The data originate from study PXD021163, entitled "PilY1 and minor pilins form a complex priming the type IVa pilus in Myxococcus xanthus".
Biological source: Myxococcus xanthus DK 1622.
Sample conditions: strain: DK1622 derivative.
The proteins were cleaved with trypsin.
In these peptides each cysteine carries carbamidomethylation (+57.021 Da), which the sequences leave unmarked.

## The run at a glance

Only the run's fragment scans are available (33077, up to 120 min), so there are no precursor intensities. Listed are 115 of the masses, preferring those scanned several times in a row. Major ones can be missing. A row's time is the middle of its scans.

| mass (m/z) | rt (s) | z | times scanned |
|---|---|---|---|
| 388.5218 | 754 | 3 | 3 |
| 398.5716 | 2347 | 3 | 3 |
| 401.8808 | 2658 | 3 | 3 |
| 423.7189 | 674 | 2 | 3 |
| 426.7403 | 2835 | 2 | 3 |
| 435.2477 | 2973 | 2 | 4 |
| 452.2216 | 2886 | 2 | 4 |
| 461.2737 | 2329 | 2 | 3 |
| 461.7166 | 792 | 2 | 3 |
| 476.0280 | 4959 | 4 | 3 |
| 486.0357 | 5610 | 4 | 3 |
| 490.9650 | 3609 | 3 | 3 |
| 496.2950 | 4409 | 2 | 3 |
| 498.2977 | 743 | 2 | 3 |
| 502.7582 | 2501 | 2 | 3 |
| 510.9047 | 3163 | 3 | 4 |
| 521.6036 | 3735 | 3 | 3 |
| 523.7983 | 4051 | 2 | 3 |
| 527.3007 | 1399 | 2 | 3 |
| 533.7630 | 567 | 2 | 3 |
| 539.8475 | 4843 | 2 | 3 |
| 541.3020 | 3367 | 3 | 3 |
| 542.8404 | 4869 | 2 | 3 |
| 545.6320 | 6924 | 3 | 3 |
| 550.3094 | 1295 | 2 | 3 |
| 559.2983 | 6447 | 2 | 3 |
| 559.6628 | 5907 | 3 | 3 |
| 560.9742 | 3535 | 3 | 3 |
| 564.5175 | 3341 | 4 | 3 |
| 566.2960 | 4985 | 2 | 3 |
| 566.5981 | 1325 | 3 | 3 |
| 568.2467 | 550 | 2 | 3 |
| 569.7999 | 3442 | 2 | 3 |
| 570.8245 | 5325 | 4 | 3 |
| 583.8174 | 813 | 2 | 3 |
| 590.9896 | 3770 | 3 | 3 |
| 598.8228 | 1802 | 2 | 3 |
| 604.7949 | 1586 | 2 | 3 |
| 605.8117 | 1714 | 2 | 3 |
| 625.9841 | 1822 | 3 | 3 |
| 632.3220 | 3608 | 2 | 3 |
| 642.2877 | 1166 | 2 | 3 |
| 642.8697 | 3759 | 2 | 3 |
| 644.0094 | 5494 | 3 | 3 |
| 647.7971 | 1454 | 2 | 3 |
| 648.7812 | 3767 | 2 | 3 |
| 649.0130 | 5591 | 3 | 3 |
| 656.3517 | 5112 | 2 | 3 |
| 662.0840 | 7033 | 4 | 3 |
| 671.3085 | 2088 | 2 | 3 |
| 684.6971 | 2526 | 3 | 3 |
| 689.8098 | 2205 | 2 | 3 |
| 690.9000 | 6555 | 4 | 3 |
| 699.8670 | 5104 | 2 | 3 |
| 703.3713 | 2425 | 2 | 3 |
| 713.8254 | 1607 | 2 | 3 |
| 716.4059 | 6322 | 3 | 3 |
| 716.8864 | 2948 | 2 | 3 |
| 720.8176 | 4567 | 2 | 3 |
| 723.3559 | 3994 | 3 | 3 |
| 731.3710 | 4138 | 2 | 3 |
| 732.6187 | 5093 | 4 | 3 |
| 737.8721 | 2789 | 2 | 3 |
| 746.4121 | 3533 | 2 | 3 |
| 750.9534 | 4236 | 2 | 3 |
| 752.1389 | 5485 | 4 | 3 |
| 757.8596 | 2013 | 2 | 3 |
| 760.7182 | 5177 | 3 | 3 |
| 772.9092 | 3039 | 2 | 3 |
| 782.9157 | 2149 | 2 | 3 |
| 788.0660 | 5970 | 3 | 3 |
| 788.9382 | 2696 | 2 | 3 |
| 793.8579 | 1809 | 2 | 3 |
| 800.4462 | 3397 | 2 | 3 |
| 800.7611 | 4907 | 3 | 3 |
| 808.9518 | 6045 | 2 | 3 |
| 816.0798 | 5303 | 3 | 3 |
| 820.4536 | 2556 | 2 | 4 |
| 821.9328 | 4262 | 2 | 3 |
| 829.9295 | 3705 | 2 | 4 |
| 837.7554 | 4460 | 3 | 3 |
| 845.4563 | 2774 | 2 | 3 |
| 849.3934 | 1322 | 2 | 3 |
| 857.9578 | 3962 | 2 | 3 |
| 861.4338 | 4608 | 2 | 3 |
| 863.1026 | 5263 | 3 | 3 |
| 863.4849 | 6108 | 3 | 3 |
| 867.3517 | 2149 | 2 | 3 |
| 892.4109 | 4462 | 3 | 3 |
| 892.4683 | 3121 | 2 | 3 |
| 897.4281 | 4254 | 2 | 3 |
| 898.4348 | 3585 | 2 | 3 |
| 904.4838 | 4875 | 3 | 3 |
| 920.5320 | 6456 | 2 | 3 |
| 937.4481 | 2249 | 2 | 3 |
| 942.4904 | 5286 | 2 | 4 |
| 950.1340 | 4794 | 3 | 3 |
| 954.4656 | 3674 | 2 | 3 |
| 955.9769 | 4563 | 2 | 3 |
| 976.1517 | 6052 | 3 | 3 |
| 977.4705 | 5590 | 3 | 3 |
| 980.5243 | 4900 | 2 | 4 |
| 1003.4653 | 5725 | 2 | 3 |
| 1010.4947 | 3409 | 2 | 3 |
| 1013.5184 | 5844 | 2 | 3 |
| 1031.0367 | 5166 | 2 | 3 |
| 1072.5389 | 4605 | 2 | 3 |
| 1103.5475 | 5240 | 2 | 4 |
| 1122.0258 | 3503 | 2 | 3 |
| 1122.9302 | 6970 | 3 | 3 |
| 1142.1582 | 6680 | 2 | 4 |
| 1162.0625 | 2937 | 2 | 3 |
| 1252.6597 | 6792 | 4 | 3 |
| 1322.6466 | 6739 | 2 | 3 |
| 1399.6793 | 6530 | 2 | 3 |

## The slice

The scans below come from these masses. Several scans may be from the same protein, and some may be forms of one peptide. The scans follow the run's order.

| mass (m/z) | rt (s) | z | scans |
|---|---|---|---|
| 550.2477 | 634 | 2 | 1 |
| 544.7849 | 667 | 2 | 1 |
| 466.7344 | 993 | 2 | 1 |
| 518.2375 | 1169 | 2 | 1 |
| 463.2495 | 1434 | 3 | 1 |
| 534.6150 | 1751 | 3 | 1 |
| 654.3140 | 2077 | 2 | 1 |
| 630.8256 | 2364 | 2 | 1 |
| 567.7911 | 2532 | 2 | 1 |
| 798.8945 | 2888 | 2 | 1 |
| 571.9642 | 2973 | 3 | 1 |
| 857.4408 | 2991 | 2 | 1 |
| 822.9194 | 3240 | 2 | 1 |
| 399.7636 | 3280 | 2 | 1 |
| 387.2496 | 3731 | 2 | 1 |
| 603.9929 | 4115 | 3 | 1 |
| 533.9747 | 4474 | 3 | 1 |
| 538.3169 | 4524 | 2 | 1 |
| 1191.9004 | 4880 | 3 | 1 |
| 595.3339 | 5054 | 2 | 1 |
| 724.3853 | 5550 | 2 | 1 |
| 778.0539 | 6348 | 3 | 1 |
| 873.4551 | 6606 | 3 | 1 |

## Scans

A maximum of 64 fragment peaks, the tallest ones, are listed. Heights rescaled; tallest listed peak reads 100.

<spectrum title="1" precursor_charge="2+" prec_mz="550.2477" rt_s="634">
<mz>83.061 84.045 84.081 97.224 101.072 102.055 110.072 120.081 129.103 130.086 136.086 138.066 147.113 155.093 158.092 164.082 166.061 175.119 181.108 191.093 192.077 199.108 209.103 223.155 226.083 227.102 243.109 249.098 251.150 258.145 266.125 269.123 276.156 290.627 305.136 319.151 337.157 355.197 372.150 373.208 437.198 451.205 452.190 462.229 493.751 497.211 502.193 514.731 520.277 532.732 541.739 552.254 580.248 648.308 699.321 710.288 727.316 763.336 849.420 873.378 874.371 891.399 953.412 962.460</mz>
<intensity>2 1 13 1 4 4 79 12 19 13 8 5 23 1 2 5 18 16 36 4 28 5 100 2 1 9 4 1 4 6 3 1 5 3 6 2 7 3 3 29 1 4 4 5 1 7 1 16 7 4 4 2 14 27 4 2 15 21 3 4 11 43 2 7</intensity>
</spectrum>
Fragment annotation: 175.12 -> y1, 462.23 -> y4, 648.31 -> y5, 763.34 -> y6, 891.40 -> y7, 514.73 -> y8++, 209.10 -> b2, 452.19 -> b4, 158.09 -> y1-NH3, 873.38 -> y7-H2O, 874.37 -> y7-NH3, 437.20 -> y7-H2O++, 191.09 -> b2-H2O, 319.15 -> b3-H2O, 181.11 -> a2, 541.74 -> prec-NH3++, 266.13 -> internal HQ, 84.05 -> imm(E-H2O), 101.07 -> imm(Q), 102.06 -> imm(E), 110.07 -> imm(H)
Proposed sequence: AHQDWGTER - 99%
Source protein: Acetyltransferase, GNAT family (MXAN_4161, Q1D4T7)
Likely also present: HANQEFPEK (2+), giving 147.11 -> y1, 276.16 -> y2, 373.21 -> y3, 451.21 -> b4, 520.28 -> y4, 580.25 -> b5, 727.32 -> b6, 953.41 -> b8, 962.46 -> y8

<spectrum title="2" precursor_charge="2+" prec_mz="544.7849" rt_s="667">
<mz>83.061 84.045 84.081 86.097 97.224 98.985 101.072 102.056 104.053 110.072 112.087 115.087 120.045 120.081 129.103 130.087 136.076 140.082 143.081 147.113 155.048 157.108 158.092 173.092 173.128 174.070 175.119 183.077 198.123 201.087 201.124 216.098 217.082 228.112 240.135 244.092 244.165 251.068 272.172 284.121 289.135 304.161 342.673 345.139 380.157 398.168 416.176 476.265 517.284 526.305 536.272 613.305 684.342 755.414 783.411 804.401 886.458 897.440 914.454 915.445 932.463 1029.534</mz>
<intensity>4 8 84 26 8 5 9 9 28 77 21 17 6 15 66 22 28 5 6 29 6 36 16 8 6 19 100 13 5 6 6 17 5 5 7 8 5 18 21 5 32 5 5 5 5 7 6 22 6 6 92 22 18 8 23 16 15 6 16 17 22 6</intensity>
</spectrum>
Fragment annotation: 175.12 -> y1, 476.27 -> y4, 804.40 -> y8, 932.46 -> y9, 613.31 -> b6, 684.34 -> b7, 342.67 -> b7++, 783.41 -> b8, 914.45 -> b9, 157.11 -> y1-H2O, 158.09 -> y1-NH3, 289.14 -> y2-NH3, 755.41 -> a8, 886.46 -> a9, 536.27 -> prec-NH3++, 84.05 -> imm(E-H2O), 101.07 -> imm(Q), 102.06 -> imm(E), 104.05 -> imm(M), 112.09 -> imm(R-NH3)
Proposed sequence: RQGAAEAVMR - 99%
Source protein: Acetyltransferase, GNAT family (MXAN_4161, Q1D4T7)

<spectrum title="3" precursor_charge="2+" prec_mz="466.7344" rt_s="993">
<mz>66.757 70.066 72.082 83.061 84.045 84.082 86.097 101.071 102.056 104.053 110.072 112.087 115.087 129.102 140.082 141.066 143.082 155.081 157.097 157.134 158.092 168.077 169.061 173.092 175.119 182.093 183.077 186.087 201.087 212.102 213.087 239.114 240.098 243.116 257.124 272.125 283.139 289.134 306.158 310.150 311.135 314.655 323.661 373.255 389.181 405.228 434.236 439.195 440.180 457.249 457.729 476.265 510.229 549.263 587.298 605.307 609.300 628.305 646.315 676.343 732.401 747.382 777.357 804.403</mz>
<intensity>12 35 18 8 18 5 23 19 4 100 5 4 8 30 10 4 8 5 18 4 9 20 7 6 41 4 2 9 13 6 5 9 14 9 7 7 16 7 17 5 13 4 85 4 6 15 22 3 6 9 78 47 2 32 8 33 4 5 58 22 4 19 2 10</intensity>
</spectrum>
Compared with scan 2, this peptide measures about 156.10 Da lighter. The peaks in common include scan 2's y1, y4 and y8.
Fragment annotation: 175.12 -> y1, 306.16 -> y2, 405.23 -> y3, 476.27 -> y4, 605.31 -> y5, 676.34 -> y6, 747.38 -> y7, 804.40 -> y8, 186.09 -> b2, 257.12 -> b3, 289.13 -> y2-NH3, 587.30 -> y5-H2O, 168.08 -> b2-H2O, 169.06 -> b2-NH3, 239.11 -> b3-H2O, 240.10 -> b3-NH3, 310.15 -> b4-H2O, 311.14 -> b4-NH3, 439.20 -> b5-H2O, 440.18 -> b5-NH3, 510.23 -> b6-H2O, 609.30 -> b7-H2O, 101.07 -> a1, 158.09 -> a2, 457.73 -> prec-H2O++, 115.09 -> internal AA-CO, 143.08 -> internal AA, 173.09 -> internal AE-CO, 183.08 -> internal AE-H2O, 201.09 -> internal AE, 272.13 -> internal AAE, 72.08 -> imm(V), 84.05 -> imm(E-H2O), 102.06 -> imm(E), 104.05 -> imm(M), 112.09 -> imm(R-NH3)
Proposed sequence: QGAAEAVMR - 99%
Source protein: Acetyltransferase, GNAT family (MXAN_4161, Q1D4T7)
Likely also present: GVMPDGTTR (2+), giving 157.10 -> b2, 434.24 -> y4, 549.26 -> y5, 646.32 -> y6, 777.36 -> y7

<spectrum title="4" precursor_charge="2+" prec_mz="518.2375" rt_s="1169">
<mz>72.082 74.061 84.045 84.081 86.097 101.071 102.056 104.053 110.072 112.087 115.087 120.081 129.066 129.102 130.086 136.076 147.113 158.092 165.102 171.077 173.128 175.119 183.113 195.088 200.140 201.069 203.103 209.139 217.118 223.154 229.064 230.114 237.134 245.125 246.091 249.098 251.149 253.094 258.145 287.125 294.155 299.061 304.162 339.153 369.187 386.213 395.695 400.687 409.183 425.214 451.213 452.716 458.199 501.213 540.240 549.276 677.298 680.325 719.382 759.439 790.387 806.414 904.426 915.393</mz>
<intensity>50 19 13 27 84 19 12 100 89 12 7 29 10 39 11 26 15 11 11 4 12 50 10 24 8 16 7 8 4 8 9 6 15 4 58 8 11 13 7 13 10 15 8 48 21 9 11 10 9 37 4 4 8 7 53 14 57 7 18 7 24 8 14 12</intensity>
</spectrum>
Fragment annotation: 175.12 -> y1, 425.21 -> y3, 540.24 -> y4, 677.30 -> y5, 339.15 -> y5++, 790.39 -> y6, 395.70 -> y6++, 904.43 -> y7, 452.72 -> y7++, 246.09 -> b2, 158.09 -> y1-NH3, 245.13 -> y2-NH3, 229.06 -> b2-NH3, 223.15 -> internal LH-CO, 251.15 -> internal LH, 253.09 -> internal HD, 86.10 -> imm(L/I), 104.05 -> imm(M), 110.07 -> imm(H), 112.09 -> imm(R-NH3), 136.08 -> imm(Y)
Proposed sequence: MNLHDYSR - 99%
Source protein: Amidase family protein (MXAN_2852, Q1D8G0)
Likely also present: GATSGIYPNR (2+), giving 129.07 -> b2, 230.11 -> b3, 386.21 -> y3, 549.28 -> y4, 719.38 -> y6, 806.41 -> y7

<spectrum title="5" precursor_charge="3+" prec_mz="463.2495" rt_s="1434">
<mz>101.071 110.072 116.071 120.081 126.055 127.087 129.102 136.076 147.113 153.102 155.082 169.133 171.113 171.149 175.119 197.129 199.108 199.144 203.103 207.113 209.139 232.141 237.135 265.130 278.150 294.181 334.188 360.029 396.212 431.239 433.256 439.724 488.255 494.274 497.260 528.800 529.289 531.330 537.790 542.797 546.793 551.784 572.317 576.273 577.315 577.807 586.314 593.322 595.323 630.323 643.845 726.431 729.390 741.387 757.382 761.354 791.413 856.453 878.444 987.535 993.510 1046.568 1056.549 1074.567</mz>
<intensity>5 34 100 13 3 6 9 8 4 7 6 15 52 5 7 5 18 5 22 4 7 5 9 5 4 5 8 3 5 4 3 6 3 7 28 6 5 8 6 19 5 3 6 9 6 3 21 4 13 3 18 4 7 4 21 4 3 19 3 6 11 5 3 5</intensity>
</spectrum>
Fragment annotation: 116.07 -> y1, 203.10 -> y2, 757.38 -> y7, 856.45 -> y8, 993.51 -> y9, 497.26 -> y9++, 546.79 -> y10++, 595.32 -> y11++, 643.85 -> y12++, 199.11 -> b2, 528.80 -> b10++, 593.32 -> b11++, 488.26 -> y9-H2O++, 1074.57 -> y10-H2O, 537.79 -> y10-H2O++, 586.31 -> y11-H2O++, 278.15 -> b3-H2O, 171.11 -> a2, 169.13 -> internal PV-CO, 197.13 -> internal PV, 209.14 -> internal VH-CO, 237.14 -> internal VH, 294.18 -> internal PPV, 334.19 -> internal PVH, 431.24 -> internal PPVH, 433.26 -> internal PVHV, 110.07 -> imm(H)
Proposed sequence: TPPVHVTRPAESP - 99%
Source protein: Amidase family protein (MXAN_2852, Q1D8G0)

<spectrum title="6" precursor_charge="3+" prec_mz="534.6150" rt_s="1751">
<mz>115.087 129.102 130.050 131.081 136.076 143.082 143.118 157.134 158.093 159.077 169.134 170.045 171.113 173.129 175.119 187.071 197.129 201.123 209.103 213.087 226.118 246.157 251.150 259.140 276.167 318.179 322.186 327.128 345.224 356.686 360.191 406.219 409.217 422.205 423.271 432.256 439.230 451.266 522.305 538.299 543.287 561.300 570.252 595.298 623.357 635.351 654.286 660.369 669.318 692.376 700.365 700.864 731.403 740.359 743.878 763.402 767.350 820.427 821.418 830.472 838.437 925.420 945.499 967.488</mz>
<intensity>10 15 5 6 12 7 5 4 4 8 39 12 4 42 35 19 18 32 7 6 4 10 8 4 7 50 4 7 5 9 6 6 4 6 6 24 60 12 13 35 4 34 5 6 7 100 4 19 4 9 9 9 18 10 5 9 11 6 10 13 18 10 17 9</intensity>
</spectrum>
Fragment annotation: 175.12 -> y1, 276.17 -> y2, 439.23 -> y3, 538.30 -> y4, 635.35 -> y5, 318.18 -> y5++, 821.42 -> y7, 201.12 -> b2, 451.27 -> b4, 522.31 -> b5, 623.36 -> b6, 838.44 -> b9, 967.49 -> b10, 158.09 -> y1-NH3, 259.14 -> y2-NH3, 422.21 -> y3-NH3, 692.38 -> b7-H2O, 820.43 -> b9-H2O, 173.13 -> a2, 423.27 -> a4, 131.08 -> internal SA-CO, 159.08 -> internal SA, 169.13 -> internal PV-CO, 187.07 -> internal GE, 197.13 -> internal PV, 209.10 -> internal HA, 251.15 -> internal LH, 322.19 -> internal LHA, 360.19 -> internal PVY, 136.08 -> imm(Y)
Proposed sequence: TVLHATSAGEPVYTR - 99%
Source protein: Acetyltransferase, GNAT family (MXAN_4161, Q1D4T7)

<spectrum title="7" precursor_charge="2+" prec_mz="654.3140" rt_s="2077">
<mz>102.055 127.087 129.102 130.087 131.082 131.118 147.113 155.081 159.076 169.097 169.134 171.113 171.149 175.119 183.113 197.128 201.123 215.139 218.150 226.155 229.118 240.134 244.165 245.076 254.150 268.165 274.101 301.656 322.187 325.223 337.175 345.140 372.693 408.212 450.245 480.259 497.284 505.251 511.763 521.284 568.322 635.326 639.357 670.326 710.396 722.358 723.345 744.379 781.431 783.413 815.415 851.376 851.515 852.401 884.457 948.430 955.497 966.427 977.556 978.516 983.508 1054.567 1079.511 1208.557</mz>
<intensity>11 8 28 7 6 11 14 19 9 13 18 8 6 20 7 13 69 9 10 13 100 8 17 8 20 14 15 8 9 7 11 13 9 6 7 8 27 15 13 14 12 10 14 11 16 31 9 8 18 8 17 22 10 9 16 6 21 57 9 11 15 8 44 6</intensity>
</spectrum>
Fragment annotation: 175.12 -> y1, 322.19 -> y2, 450.25 -> y3, 521.28 -> y4, 635.33 -> y5, 722.36 -> y6, 966.43 -> y8, 1079.51 -> y9, 1208.56 -> y10, 229.12 -> b2, 201.12 -> a2, 102.06 -> imm(E)
Proposed sequence: VEIDESNAQFR - 99%
Source protein: Acetyltransferase, GNAT family (MXAN_4161, Q1D4T7)
Likely also present: SADALGAHGVVIAK (2+), giving 147.11 -> y1, 159.08 -> b2, 218.15 -> y2, 274.10 -> b3, 345.14 -> b4, 723.35 -> b8, 851.52 -> y9

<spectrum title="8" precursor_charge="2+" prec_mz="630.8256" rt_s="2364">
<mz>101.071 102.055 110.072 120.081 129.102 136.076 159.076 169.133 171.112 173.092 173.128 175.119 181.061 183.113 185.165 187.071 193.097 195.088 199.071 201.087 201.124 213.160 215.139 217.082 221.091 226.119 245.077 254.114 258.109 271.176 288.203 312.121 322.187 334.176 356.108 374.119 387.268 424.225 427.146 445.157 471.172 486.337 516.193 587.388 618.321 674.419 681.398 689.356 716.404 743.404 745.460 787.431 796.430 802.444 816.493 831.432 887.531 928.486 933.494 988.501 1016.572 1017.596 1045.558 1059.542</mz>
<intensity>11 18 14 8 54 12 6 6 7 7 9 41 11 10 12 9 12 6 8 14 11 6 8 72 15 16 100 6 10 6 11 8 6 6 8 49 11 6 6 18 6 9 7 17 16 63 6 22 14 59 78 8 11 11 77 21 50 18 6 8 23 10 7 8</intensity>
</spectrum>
Fragment annotation: 175.12 -> y1, 288.20 -> y2, 387.27 -> y3, 486.34 -> y4, 587.39 -> y5, 674.42 -> y6, 745.46 -> y7, 816.49 -> y8, 887.53 -> y9, 1016.57 -> y10, 245.08 -> b2, 374.12 -> b3, 445.16 -> b4, 516.19 -> b5, 271.18 -> y2-NH3, 356.11 -> b3-H2O, 427.15 -> b4-H2O, 217.08 -> a2, 159.08 -> internal AS, 173.09 -> internal EA-CO, 173.13 -> internal TV-CO, 183.11 -> internal TV-H2O, 185.17 -> internal VL-CO, 201.09 -> internal EA, 201.12 -> internal TV, 213.16 -> internal VL, 102.06 -> imm(E)
Proposed sequence: DEEAAASTVVLR - 99%
Source protein: Acetyltransferase, GNAT family (MXAN_4161, Q1D4T7)

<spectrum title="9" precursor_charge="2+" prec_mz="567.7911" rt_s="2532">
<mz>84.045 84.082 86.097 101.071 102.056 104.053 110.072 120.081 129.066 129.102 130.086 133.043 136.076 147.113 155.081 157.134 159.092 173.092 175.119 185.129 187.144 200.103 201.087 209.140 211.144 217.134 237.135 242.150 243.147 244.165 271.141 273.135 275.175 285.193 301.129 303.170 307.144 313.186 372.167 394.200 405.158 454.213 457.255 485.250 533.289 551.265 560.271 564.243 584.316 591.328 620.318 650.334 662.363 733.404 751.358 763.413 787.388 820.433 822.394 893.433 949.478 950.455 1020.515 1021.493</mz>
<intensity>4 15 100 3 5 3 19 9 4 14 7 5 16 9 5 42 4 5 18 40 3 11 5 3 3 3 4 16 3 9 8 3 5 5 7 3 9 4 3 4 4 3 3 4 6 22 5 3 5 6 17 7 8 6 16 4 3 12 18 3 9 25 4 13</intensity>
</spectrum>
Fragment annotation: 175.12 -> y1, 533.29 -> y5, 620.32 -> y6, 751.36 -> y7, 822.39 -> y8, 893.43 -> y9, 950.46 -> y10, 1021.49 -> y11, 185.13 -> b2, 242.15 -> b3, 313.19 -> b4, 157.13 -> a2, 285.19 -> a4, 101.07 -> internal AG-CO, 129.07 -> internal AG, 200.10 -> internal AGA, 271.14 -> internal AGAA, 86.10 -> imm(L/I), 104.05 -> imm(M)
Proposed sequence: IAGAAMSGGLMR - 99%
Source protein: Uncharacterized protein (MXAN_0377, Q1DFC2)
Likely also present: IAYHVPFCK (2+), giving 147.11 -> y1, 307.14 -> y2, 454.21 -> y3, 485.25 -> b4, 551.27 -> y4, 584.32 -> b5, 650.33 -> y5, 787.39 -> y6

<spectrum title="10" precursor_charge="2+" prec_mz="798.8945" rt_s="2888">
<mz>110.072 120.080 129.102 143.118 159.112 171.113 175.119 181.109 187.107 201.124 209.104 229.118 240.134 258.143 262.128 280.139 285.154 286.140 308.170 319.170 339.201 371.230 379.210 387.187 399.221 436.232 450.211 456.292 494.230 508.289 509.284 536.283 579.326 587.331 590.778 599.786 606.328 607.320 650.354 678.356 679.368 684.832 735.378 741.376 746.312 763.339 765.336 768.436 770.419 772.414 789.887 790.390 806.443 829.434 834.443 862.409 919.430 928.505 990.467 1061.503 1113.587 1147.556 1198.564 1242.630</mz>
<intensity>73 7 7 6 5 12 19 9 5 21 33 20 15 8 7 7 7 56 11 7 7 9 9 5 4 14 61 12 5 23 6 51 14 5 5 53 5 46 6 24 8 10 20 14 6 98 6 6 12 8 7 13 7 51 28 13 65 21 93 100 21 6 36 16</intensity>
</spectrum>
Fragment annotation: 175.12 -> y1, 319.17 -> y3, 450.21 -> y4, 763.34 -> y7, 862.41 -> y8, 919.43 -> y9, 990.47 -> y10, 1061.50 -> y11, 1198.56 -> y12, 599.79 -> y12++, 684.83 -> y14++, 741.38 -> y15++, 229.12 -> b2, 286.14 -> b3, 399.22 -> b4, 536.28 -> b5, 607.32 -> b6, 678.36 -> b7, 735.38 -> b8, 834.44 -> b9, 746.31 -> y7-NH3, 590.78 -> y12-H2O++, 201.12 -> a2, 258.14 -> a3, 371.23 -> a4, 508.29 -> a5, 579.33 -> a6, 789.89 -> prec-H2O++, 143.12 -> internal IG-CO, 171.11 -> internal IG, 181.11 -> internal HA-CO, 209.10 -> internal HA, 280.14 -> internal HAA, 308.17 -> internal GLH, 379.21 -> internal GLHA, 110.07 -> imm(H)
Proposed sequence: DIGLHAAGVPTDMGSR - 99%
Source protein: Amidase family protein (MXAN_2852, Q1D8G0)

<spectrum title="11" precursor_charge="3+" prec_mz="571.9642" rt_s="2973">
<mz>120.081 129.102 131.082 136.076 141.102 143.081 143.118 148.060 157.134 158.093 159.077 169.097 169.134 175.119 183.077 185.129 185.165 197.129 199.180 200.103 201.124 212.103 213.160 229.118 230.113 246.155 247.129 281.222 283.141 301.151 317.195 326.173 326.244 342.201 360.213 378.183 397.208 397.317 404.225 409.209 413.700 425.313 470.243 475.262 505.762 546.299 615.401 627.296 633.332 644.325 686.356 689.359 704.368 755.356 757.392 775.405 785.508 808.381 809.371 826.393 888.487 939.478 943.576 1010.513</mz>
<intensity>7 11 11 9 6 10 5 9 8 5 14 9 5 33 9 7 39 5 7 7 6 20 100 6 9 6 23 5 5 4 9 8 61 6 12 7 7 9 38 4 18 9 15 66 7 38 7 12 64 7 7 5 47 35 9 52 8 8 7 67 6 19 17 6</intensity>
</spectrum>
Fragment annotation: 175.12 -> y1, 246.16 -> y2, 317.20 -> y3, 404.23 -> y4, 475.26 -> y5, 546.30 -> y6, 633.33 -> y7, 704.37 -> y8, 775.41 -> y9, 888.49 -> y10, 169.10 -> b2, 397.21 -> b4, 627.30 -> b6, 755.36 -> b7, 826.39 -> b8, 939.48 -> b9, 1010.51 -> b10, 158.09 -> y1-NH3, 686.36 -> y8-H2O, 757.39 -> y9-H2O, 808.38 -> b8-H2O, 809.37 -> b8-NH3, 141.10 -> a2, 131.08 -> internal AS-CO, 143.08 -> internal AA, 157.13 -> internal AL-CO, 159.08 -> internal AS, 169.13 -> internal PV-CO, 185.13 -> internal AL, 197.13 -> internal PV, 200.10 -> internal QA, 201.12 -> internal VE-CO, 212.10 -> internal AAS-H2O, 229.12 -> internal VE, 230.11 -> internal AAS, 301.15 -> internal AASA, 326.17 -> internal PVE
Proposed sequence: APVETEQALAASAASAAR - 99%
Source protein: Acetyltransferase, GNAT family (MXAN_4161, Q1D4T7)

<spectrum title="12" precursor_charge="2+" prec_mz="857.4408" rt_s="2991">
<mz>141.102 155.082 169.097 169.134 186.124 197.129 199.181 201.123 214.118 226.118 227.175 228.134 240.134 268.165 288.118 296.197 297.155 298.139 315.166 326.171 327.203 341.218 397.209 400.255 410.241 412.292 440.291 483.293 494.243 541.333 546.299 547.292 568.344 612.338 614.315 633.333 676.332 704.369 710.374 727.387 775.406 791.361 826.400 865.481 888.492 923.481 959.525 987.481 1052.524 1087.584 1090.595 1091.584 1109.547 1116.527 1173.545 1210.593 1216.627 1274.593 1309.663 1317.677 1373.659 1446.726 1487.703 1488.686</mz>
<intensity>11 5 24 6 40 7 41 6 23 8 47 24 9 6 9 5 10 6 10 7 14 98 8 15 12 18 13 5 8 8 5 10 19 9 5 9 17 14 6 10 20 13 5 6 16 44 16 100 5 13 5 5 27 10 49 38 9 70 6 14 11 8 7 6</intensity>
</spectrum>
The same neutral mass as scan 11, in a different charge state and at about the same time. Recurring here: scan 11's b2, b4, b8, y6, y7, y8, y9 and y10.
Fragment annotation: 546.30 -> y6, 633.33 -> y7, 704.37 -> y8, 775.41 -> y9, 888.49 -> y10, 959.53 -> y11, 1087.58 -> y12, 1216.63 -> y13, 1317.68 -> y14, 1446.73 -> y15, 169.10 -> b2, 268.17 -> b3, 397.21 -> b4, 826.40 -> b8, 141.10 -> a2
Proposed sequence: APVETEQALAASAASAAR - 99%
Source protein: Acetyltransferase, GNAT family (MXAN_4161, Q1D4T7)
Likely also present: ILNVTGEPVDEM(ox)GPVK (2+), giving 227.18 -> b2, 341.22 -> b3, 400.26 -> y4, 541.33 -> b5, 547.29 -> y5, 676.33 -> y6, 791.36 -> y7, 987.48 -> y9, 1116.53 -> y10, 1173.55 -> y11, 1274.59 -> y12, 1373.66 -> y13, 1487.70 -> y14

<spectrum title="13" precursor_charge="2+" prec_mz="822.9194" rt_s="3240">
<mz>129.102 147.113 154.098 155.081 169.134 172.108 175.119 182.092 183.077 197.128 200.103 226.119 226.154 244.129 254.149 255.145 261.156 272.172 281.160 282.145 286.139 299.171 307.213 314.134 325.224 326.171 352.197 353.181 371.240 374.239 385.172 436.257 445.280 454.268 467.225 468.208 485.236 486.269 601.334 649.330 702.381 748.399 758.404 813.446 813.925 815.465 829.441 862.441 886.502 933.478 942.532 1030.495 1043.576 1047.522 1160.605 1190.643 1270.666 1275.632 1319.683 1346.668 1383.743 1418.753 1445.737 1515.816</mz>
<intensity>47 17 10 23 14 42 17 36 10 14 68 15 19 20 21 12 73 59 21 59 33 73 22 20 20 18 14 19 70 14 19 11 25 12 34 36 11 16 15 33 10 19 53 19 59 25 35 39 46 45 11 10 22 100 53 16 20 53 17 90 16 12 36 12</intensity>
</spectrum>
Fragment annotation: 175.12 -> y1, 272.17 -> y2, 371.24 -> y3, 486.27 -> y4, 649.33 -> y5, 748.40 -> y6, 862.44 -> y7, 933.48 -> y8, 1047.52 -> y9, 1160.61 -> y10, 1275.63 -> y11, 1346.67 -> y12, 1445.74 -> y13, 200.10 -> b2, 299.17 -> b3, 485.24 -> b5, 255.15 -> y2-NH3, 1030.50 -> y9-NH3, 182.09 -> b2-H2O, 183.08 -> b2-NH3, 281.16 -> b3-H2O, 282.15 -> b3-NH3, 352.20 -> b4-H2O, 353.18 -> b4-NH3, 467.23 -> b5-H2O, 468.21 -> b5-NH3, 172.11 -> a2, 169.13 -> internal VP-CO, 197.13 -> internal VP, 286.14 -> internal VAD
Proposed sequence: QAVADINANVYDVPR - 99%
Source protein: Acetyltransferase, GNAT family (MXAN_4161, Q1D4T7)
Likely also present: KPVEFTIAPTDAINK (2+), giving 147.11 -> y1, 226.15 -> b2, 261.16 -> y2, 325.22 -> b3, 374.24 -> y3, 445.28 -> y4, 454.27 -> b4, 601.33 -> b5, 702.38 -> b6, 758.40 -> y7, 815.47 -> b7, 829.44 -> y8, 886.50 -> b8, 1043.58 -> y10, 1190.64 -> y11, 1270.67 -> b12, 1319.68 -> y12, 1383.74 -> b13, 1418.75 -> y13

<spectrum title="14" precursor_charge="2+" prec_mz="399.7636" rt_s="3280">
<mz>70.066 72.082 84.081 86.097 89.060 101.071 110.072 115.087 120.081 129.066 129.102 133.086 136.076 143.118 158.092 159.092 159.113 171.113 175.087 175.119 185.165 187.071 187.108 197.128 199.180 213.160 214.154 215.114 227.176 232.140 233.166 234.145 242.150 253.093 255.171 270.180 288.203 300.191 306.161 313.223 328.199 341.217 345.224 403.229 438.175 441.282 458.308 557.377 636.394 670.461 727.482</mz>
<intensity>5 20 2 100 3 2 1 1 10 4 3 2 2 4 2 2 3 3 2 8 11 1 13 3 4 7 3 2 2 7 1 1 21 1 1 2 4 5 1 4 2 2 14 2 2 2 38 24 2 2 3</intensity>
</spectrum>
Fragment annotation: 175.12 -> y1, 232.14 -> y2, 345.22 -> y3, 458.31 -> y4, 557.38 -> y5, 670.46 -> y6, 727.48 -> y7, 129.07 -> b2, 242.15 -> b3, 341.22 -> b4, 158.09 -> y1-NH3, 215.11 -> y2-NH3, 328.20 -> y3-NH3, 441.28 -> y4-NH3, 101.07 -> a2, 214.15 -> a3, 313.22 -> a4, 143.12 -> internal GL-CO, 171.11 -> internal GL, 185.17 -> internal LV-CO, 199.18 -> internal LL-CO, 213.16 -> internal LV, 227.18 -> internal LL, 270.18 -> internal GLV, 72.08 -> imm(V), 86.10 -> imm(L/I)
Proposed sequence: AGLVLLGR - 99%
Source protein: Amidase family protein (MXAN_2852, Q1D8G0)

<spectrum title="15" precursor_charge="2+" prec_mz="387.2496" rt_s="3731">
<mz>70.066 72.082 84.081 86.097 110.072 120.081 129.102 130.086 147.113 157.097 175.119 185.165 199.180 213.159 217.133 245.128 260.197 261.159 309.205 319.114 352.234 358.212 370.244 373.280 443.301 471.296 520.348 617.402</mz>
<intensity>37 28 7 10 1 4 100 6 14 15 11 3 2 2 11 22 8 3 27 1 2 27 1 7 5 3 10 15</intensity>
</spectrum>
Fragment annotation: 147.11 -> y1, 260.20 -> y2, 373.28 -> y3, 520.35 -> y4, 617.40 -> y5, 309.21 -> y5++, 157.10 -> b2, 130.09 -> y1-NH3, 129.10 -> a2, 217.13 -> internal PF-CO, 245.13 -> internal PF, 261.16 -> internal FL, 358.21 -> internal PFL, 471.30 -> internal PFLI, 70.07 -> imm(P), 72.08 -> imm(V), 84.08 -> imm(K-NH3), 86.10 -> imm(L/I), 120.08 -> imm(F)
Proposed sequence: GVPFLIK - 99%
Source protein: Amidase family protein (MXAN_2852, Q1D8G0)

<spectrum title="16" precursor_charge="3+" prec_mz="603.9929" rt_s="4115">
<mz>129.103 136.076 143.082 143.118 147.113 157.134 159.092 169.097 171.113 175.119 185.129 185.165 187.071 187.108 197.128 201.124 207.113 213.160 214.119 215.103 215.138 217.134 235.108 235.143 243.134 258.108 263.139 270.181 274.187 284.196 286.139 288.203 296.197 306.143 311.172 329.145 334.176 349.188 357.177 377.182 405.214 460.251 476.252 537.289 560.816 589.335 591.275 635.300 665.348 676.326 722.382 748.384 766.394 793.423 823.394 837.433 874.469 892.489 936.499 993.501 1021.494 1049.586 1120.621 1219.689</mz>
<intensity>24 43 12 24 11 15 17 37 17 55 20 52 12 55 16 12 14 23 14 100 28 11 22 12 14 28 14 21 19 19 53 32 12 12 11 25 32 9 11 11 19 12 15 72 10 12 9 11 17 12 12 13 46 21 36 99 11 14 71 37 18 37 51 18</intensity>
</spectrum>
Fragment annotation: 175.12 -> y1, 537.29 -> y4, 665.35 -> y5, 766.39 -> y6, 837.43 -> y7, 936.50 -> y8, 1049.59 -> y9, 1120.62 -> y10, 560.82 -> y10++, 1219.69 -> y11, 215.10 -> b2, 286.14 -> b3, 357.18 -> b4, 591.28 -> b6, 874.47 -> b9, 748.38 -> y6-H2O, 187.11 -> a2, 143.08 -> internal AA, 143.12 -> internal VA-CO, 157.13 -> internal AL-CO, 171.11 -> internal VA, 185.13 -> internal AL, 185.17 -> internal LV-CO, 187.07 -> internal DA, 207.11 -> internal AY-CO, 213.16 -> internal LV, 214.12 -> internal AAA, 235.11 -> internal AY, 235.14 -> internal YV-CO, 258.11 -> internal DAA, 263.14 -> internal YV, 284.20 -> internal VAL, 306.14 -> internal AAY, 329.15 -> internal DAAA, 334.18 -> internal AYV, 377.18 -> internal AAAY, 405.21 -> internal AAYV, 136.08 -> imm(Y)
Proposed sequence: VDAAAYVALVATQPQHR - 99%
Source protein: Acetyltransferase, GNAT family (MXAN_4161, Q1D4T7)

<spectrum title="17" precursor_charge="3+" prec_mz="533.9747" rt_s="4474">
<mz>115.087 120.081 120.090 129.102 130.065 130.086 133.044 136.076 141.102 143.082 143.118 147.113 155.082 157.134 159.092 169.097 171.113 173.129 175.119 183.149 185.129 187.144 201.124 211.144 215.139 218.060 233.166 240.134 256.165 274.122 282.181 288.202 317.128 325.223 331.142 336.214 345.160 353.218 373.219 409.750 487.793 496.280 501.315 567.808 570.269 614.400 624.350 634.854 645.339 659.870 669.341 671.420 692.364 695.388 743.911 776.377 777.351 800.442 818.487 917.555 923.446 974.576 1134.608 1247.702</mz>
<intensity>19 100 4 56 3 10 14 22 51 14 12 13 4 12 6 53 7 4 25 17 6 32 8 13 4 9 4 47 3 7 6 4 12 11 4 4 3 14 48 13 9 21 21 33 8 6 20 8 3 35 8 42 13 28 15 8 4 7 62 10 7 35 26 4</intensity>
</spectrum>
Fragment annotation: 175.12 -> y1, 373.22 -> y3, 501.32 -> y4, 614.40 -> y5, 671.42 -> y6, 336.21 -> y6++, 818.49 -> y7, 409.75 -> y7++, 917.56 -> y8, 974.58 -> y9, 487.79 -> y9++, 1134.61 -> y10, 567.81 -> y10++, 1247.70 -> y11, 624.35 -> y11++, 659.87 -> y12++, 695.39 -> y13++, 743.91 -> y14++, 496.28 -> y14+++, 211.14 -> b2, 282.18 -> b3, 353.22 -> b4, 183.15 -> a2, 325.22 -> a4, 115.09 -> internal AA-CO, 141.10 -> internal PA-CO, 143.08 -> internal AA, 143.12 -> internal GL-CO, 157.13 -> internal AL-CO, 169.10 -> internal PA, 171.11 -> internal GL, 185.13 -> internal AL, 218.06 -> internal CG, 240.13 -> internal PAA, 256.17 -> internal AAL, 274.12 -> internal LC, 317.13 -> internal CGV, 331.14 -> internal LCG, 345.16 -> internal ALC, 570.27 -> internal PAALCG, 120.08 -> imm(F), 133.04 -> imm(C(cam))
Proposed sequence: IPAALCGVFGLKPTR - 99%
Source protein: Amidase family protein (MXAN_2852, Q1D8G0)

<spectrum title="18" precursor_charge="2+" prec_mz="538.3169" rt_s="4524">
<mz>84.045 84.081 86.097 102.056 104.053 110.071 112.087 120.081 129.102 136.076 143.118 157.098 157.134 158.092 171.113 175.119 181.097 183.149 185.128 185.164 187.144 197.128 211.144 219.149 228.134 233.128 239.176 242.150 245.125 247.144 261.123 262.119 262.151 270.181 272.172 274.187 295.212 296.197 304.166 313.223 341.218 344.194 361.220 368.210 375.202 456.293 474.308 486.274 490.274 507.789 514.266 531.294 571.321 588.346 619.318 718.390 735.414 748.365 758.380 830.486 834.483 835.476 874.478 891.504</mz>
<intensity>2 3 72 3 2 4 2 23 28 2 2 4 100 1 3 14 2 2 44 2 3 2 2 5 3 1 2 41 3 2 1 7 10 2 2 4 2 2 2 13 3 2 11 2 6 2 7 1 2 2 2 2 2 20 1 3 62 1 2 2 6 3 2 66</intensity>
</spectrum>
Fragment annotation: 175.12 -> y1, 262.15 -> y2, 361.22 -> y3, 474.31 -> y4, 588.35 -> y5, 735.41 -> y6, 368.21 -> y6++, 834.48 -> y7, 891.50 -> y8, 185.13 -> b2, 242.15 -> b3, 341.22 -> b4, 158.09 -> y1-NH3, 245.13 -> y2-NH3, 344.19 -> y3-NH3, 456.29 -> y4-H2O, 571.32 -> y5-NH3, 718.39 -> y6-NH3, 874.48 -> y8-NH3, 157.13 -> a2, 313.22 -> a4, 129.10 -> internal GV-CO, 143.12 -> internal LG-CO, 157.10 -> internal GV, 171.11 -> internal LG, 219.15 -> internal VF-CO, 228.13 -> internal NL, 247.14 -> internal VF, 262.12 -> internal FN, 270.18 -> internal LGV, 304.17 -> internal GVF, 375.20 -> internal FNL, 86.10 -> imm(L/I), 112.09 -> imm(R-NH3), 120.08 -> imm(F)
Proposed sequence: ALGVFNLVSR - 99%
Source protein: Amidase family protein (MXAN_2852, Q1D8G0)

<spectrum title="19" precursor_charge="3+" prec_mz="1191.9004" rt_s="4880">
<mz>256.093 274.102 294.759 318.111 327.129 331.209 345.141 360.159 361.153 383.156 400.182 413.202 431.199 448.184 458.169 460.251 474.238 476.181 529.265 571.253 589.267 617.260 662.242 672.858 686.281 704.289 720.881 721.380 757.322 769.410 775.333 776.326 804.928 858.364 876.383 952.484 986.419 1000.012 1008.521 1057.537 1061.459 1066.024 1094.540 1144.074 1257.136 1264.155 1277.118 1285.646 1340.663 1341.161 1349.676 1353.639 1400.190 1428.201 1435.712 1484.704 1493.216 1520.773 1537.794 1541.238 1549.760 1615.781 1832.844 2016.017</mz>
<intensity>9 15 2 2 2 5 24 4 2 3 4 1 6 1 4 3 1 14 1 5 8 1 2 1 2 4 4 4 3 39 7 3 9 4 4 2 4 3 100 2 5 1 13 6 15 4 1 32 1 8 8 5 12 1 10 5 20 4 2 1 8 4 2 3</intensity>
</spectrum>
Fragment annotation: 331.21 -> y3, 460.25 -> y4, 720.88 -> y12++, 1537.79 -> y13, 769.41 -> y13++, 804.93 -> y14++, 2016.02 -> y17, 1008.52 -> y17++, 1066.02 -> y18++, 1094.54 -> y19++, 1144.07 -> y20++, 1257.14 -> y22++, 1285.65 -> y23++, 1349.68 -> y24++, 1400.19 -> y25++, 1435.71 -> y26++, 1549.76 -> y28++, 274.10 -> b3, 345.14 -> b4, 476.18 -> b5, 589.27 -> b6, 704.29 -> b7, 775.33 -> b8, 876.38 -> b9, 1061.46 -> b11, 1493.22 -> b28++, 1520.77 -> y13-NH3, 1000.01 -> y17-NH3++, 1057.54 -> y18-NH3++, 1277.12 -> y23-NH3++, 1340.66 -> y24-H2O++, 1341.16 -> y24-NH3++, 1541.24 -> y28-NH3++, 256.09 -> b3-H2O, 327.13 -> b4-H2O, 458.17 -> b5-H2O, 571.25 -> b6-H2O, 686.28 -> b7-H2O, 757.32 -> b8-H2O, 858.36 -> b9-H2O, 986.42 -> b10-H2O, 1484.70 -> b28-NH3++, 448.18 -> a5, 360.16 -> internal MLD, 361.15 -> internal SAAM, 431.20 -> internal AMLD, 721.38 -> y12++ M+1
Proposed sequence: DSAAMLDATQGPEVGDPYFAPPPQRPYLEEVGR - 99%
Source protein: Amidase family protein (MXAN_2852, Q1D8G0)

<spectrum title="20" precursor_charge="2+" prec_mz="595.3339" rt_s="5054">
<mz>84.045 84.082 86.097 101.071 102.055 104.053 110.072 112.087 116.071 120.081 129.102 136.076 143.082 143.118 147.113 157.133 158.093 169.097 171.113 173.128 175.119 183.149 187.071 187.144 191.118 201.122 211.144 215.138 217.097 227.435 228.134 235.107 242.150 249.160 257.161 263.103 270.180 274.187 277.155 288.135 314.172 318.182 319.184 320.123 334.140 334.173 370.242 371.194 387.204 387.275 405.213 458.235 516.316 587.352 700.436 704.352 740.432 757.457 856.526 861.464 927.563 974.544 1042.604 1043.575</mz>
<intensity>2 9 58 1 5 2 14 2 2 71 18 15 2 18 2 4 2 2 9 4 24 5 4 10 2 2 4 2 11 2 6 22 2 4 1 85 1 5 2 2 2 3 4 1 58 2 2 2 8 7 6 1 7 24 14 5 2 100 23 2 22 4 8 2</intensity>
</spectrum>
Fragment annotation: 175.12 -> y1, 274.19 -> y2, 387.28 -> y3, 516.32 -> y4, 587.35 -> y5, 700.44 -> y6, 757.46 -> y7, 856.53 -> y8, 927.56 -> y9, 263.10 -> b2, 334.14 -> b3, 158.09 -> y1-NH3, 257.16 -> y2-NH3, 370.24 -> y3-NH3, 740.43 -> y7-NH3, 235.11 -> a2, 143.12 -> internal AV-CO, 171.11 -> internal AV, 187.07 -> internal DA, 228.13 -> internal AVG, 242.15 -> internal GLA, 270.18 -> internal VGL, 314.17 -> internal LAE, 371.19 -> internal GLAE, 84.05 -> imm(E-H2O), 86.10 -> imm(L/I), 102.06 -> imm(E), 112.09 -> imm(R-NH3), 120.08 -> imm(F)
Proposed sequence: FDAVGLAELVR - 99%
Source protein: Amidase family protein (MXAN_2852, Q1D8G0)

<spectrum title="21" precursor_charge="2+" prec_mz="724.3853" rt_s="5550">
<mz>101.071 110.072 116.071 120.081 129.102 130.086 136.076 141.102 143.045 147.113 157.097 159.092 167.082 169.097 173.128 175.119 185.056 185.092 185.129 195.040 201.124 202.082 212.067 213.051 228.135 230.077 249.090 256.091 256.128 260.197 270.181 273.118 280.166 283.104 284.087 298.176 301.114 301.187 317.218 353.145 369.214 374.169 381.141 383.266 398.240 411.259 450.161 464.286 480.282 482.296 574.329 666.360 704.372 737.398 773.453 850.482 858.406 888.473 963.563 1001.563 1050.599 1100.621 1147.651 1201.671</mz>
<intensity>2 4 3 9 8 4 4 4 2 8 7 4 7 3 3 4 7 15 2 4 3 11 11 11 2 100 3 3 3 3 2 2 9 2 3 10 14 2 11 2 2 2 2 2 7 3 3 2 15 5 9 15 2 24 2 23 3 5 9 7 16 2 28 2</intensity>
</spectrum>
Fragment annotation: 147.11 -> y1, 260.20 -> y2, 317.22 -> y3, 480.28 -> y4, 666.36 -> y5, 737.40 -> y6, 850.48 -> y7, 963.56 -> y8, 1050.60 -> y9, 1147.65 -> y10, 574.33 -> y10++, 230.08 -> b2, 301.11 -> b3, 129.10 -> y1-H2O, 130.09 -> y1-NH3, 1201.67 -> y11-NH3, 212.07 -> b2-H2O, 213.05 -> b2-NH3, 283.10 -> b3-H2O, 284.09 -> b3-NH3, 381.14 -> b4-NH3, 202.08 -> a2, 273.12 -> a3, 141.10 -> internal AP-CO, 157.10 -> internal PS-CO, 167.08 -> internal PS-H2O, 169.10 -> internal AP, 173.13 -> internal SI-CO, 185.09 -> internal PS, 185.13 -> internal LA, 201.12 -> internal SI, 256.13 -> internal APS, 280.17 -> internal PSI-H2O, 298.18 -> internal PSI, 369.21 -> internal APSI, 411.26 -> internal PSIL, 482.30 -> internal PSILA, 136.08 -> imm(Y), 159.09 -> imm(W)
Proposed sequence: DNAPSILAWYGLK - 99%
Source protein: Acetyltransferase, GNAT family (MXAN_4161, Q1D4T7)

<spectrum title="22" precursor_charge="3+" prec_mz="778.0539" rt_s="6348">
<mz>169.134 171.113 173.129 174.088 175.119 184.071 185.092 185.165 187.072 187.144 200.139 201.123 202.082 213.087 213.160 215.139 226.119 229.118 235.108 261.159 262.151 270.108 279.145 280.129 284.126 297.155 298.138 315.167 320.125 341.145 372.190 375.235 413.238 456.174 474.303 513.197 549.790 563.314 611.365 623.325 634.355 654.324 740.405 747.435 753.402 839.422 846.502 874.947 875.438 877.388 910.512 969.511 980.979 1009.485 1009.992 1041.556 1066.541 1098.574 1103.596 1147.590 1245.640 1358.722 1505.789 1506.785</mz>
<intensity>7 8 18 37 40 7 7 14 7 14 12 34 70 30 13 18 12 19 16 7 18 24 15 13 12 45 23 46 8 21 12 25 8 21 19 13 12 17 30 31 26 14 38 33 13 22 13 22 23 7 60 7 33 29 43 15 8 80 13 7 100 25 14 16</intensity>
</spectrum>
Fragment annotation: 175.12 -> y1, 262.15 -> y2, 375.24 -> y3, 474.30 -> y4, 611.37 -> y5, 740.41 -> y6, 910.51 -> y8, 1041.56 -> y9, 1098.57 -> y10, 549.79 -> y10++, 1245.64 -> y11, 623.33 -> y11++, 1358.72 -> y12, 1505.79 -> y13, 753.40 -> y13++, 839.42 -> y15++, 874.95 -> y16++, 980.98 -> y18++, 1009.49 -> y19++, 202.08 -> b2, 315.17 -> b3, 372.19 -> b4, 184.07 -> b2-H2O, 297.16 -> b3-H2O, 298.14 -> b3-NH3, 174.09 -> a2, 171.11 -> internal LG, 173.13 -> internal SL-CO, 185.09 -> internal PD-CO, 185.17 -> internal VL-CO, 187.07 -> internal DA, 201.12 -> internal SL, 213.09 -> internal PD, 213.16 -> internal VL, 261.16 -> internal FI, 270.11 -> internal GPD, 284.13 -> internal PDA, 320.13 -> internal GDF, 341.15 -> internal GPDA, 456.17 -> internal PDAGD, 1009.99 -> y19++ M+1, 1506.79 -> y13 M+1
Proposed sequence: NSLGPDAGDFIFGMGIEHVLSR - 99%
Source protein: Amidase family protein (MXAN_2852, Q1D8G0)

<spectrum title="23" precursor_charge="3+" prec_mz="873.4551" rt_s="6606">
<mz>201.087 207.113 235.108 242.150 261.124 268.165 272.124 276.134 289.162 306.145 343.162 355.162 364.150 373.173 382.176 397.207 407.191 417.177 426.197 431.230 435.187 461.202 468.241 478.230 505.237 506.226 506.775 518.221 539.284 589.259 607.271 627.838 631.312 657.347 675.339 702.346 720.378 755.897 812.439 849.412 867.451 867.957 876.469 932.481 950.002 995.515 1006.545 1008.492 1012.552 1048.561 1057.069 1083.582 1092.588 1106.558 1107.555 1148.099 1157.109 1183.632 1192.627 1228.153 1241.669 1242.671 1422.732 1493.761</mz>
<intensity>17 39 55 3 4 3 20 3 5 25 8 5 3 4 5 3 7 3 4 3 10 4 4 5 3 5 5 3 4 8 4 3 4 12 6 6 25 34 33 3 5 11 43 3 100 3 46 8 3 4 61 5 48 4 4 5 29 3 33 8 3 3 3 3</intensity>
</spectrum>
Fragment annotation: 657.35 -> y5, 1012.55 -> y8, 506.78 -> y8++, 627.84 -> y10++, 720.38 -> y12++, 755.90 -> y13++, 812.44 -> y14++, 876.47 -> y15++, 950.00 -> y16++, 1006.55 -> y17++, 1057.07 -> y18++, 1092.59 -> y19++, 1157.11 -> y20++, 1192.63 -> y21++, 1228.15 -> y22++, 235.11 -> b2, 306.15 -> b3, 435.19 -> b4, 506.23 -> b5, 607.27 -> b6, 995.52 -> y8-NH3, 1422.73 -> y12-NH3, 1493.76 -> y13-NH3, 867.96 -> y15-NH3++, 1048.56 -> y18-NH3++, 1083.58 -> y19-H2O++, 1148.10 -> y20-H2O++, 1183.63 -> y21-H2O++, 417.18 -> b4-H2O, 589.26 -> b6-H2O, 702.35 -> b7-H2O, 849.41 -> b8-H2O, 207.11 -> a2, 407.19 -> a4, 478.23 -> a5, 867.45 -> prec-H2O+++, 201.09 -> internal AE, 242.15 -> internal QL, 272.12 -> internal AAE, 276.13 -> internal FQ, 343.16 -> internal AAEA, 373.17 -> internal AEAT
Proposed sequence: YAAEATLFQLAGQLEQARPWAQR - 99%
Source protein: Amidase family protein (MXAN_2852, Q1D8G0)

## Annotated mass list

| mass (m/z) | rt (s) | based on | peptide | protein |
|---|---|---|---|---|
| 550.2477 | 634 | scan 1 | AHQDWGTER | Acetyltransferase, GNAT family (Q1D4T7) |
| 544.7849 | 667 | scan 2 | RQGAAEAVMR | Acetyltransferase, GNAT family (Q1D4T7) |
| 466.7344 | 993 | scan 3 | QGAAEAVMR | Acetyltransferase, GNAT family (Q1D4T7) |
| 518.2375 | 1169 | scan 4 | MNLHDYSR | Amidase family protein (Q1D8G0) |
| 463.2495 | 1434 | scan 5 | TPPVHVTRPAESP | Amidase family protein (Q1D8G0) |
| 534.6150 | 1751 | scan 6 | TVLHATSAGEPVYTR | Acetyltransferase, GNAT family (Q1D4T7) |
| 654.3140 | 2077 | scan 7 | VEIDESNAQFR | Acetyltransferase, GNAT family (Q1D4T7) |
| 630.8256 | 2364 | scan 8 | DEEAAASTVVLR | Acetyltransferase, GNAT family (Q1D4T7) |
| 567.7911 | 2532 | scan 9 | IAGAAMSGGLMR | Uncharacterized protein (Q1DFC2) |
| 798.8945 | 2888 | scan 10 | DIGLHAAGVPTDMGSR | Amidase family protein (Q1D8G0) |
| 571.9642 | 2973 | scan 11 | APVETEQALAASAASAAR | Acetyltransferase, GNAT family (Q1D4T7) |
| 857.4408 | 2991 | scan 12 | APVETEQALAASAASAAR | Acetyltransferase, GNAT family (Q1D4T7) |
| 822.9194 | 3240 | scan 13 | QAVADINANVYDVPR | Acetyltransferase, GNAT family (Q1D4T7) |
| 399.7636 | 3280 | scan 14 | AGLVLLGR | Amidase family protein (Q1D8G0) |
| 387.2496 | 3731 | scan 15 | GVPFLIK | Amidase family protein (Q1D8G0) |
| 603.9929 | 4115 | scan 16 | VDAAAYVALVATQPQHR | Acetyltransferase, GNAT family (Q1D4T7) |
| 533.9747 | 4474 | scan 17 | IPAALCGVFGLKPTR | Amidase family protein (Q1D8G0) |
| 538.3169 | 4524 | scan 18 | ALGVFNLVSR | Amidase family protein (Q1D8G0) |
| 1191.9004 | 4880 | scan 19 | DSAAMLDATQGPEVGDPYFAPPPQRPYLEEVGR | Amidase family protein (Q1D8G0) |
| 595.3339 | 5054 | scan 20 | FDAVGLAELVR | Amidase family protein (Q1D8G0) |
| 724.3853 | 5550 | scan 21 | DNAPSILAWYGLK | Acetyltransferase, GNAT family (Q1D4T7) |
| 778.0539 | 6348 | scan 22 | NSLGPDAGDFIFGMGIEHVLSR | Amidase family protein (Q1D8G0) |
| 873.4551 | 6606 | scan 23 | YAAEATLFQLAGQLEQARPWAQR | Amidase family protein (Q1D8G0) |

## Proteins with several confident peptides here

- Scans 1, 2, 3, 6, 7, 8, 11, 12, 13, 16 and 21: 10 peptides of Acetyltransferase, GNAT family (MXAN_4161, Q1D4T7). These scans cover residues 19-29, 69-86, 110-122, 157-171, 196-234 and 240-263 of its 283 residues.
- Scans 4, 5, 10, 14, 15, 17, 18, 19, 20, 22 and 23: 11 peptides of Amidase family protein (MXAN_2852, Q1D8G0). These scans cover residues 1-19, 69-91, 111-118, 178-192, 195-216, 220-252, 359-368 and 449-484 of its 484 residues.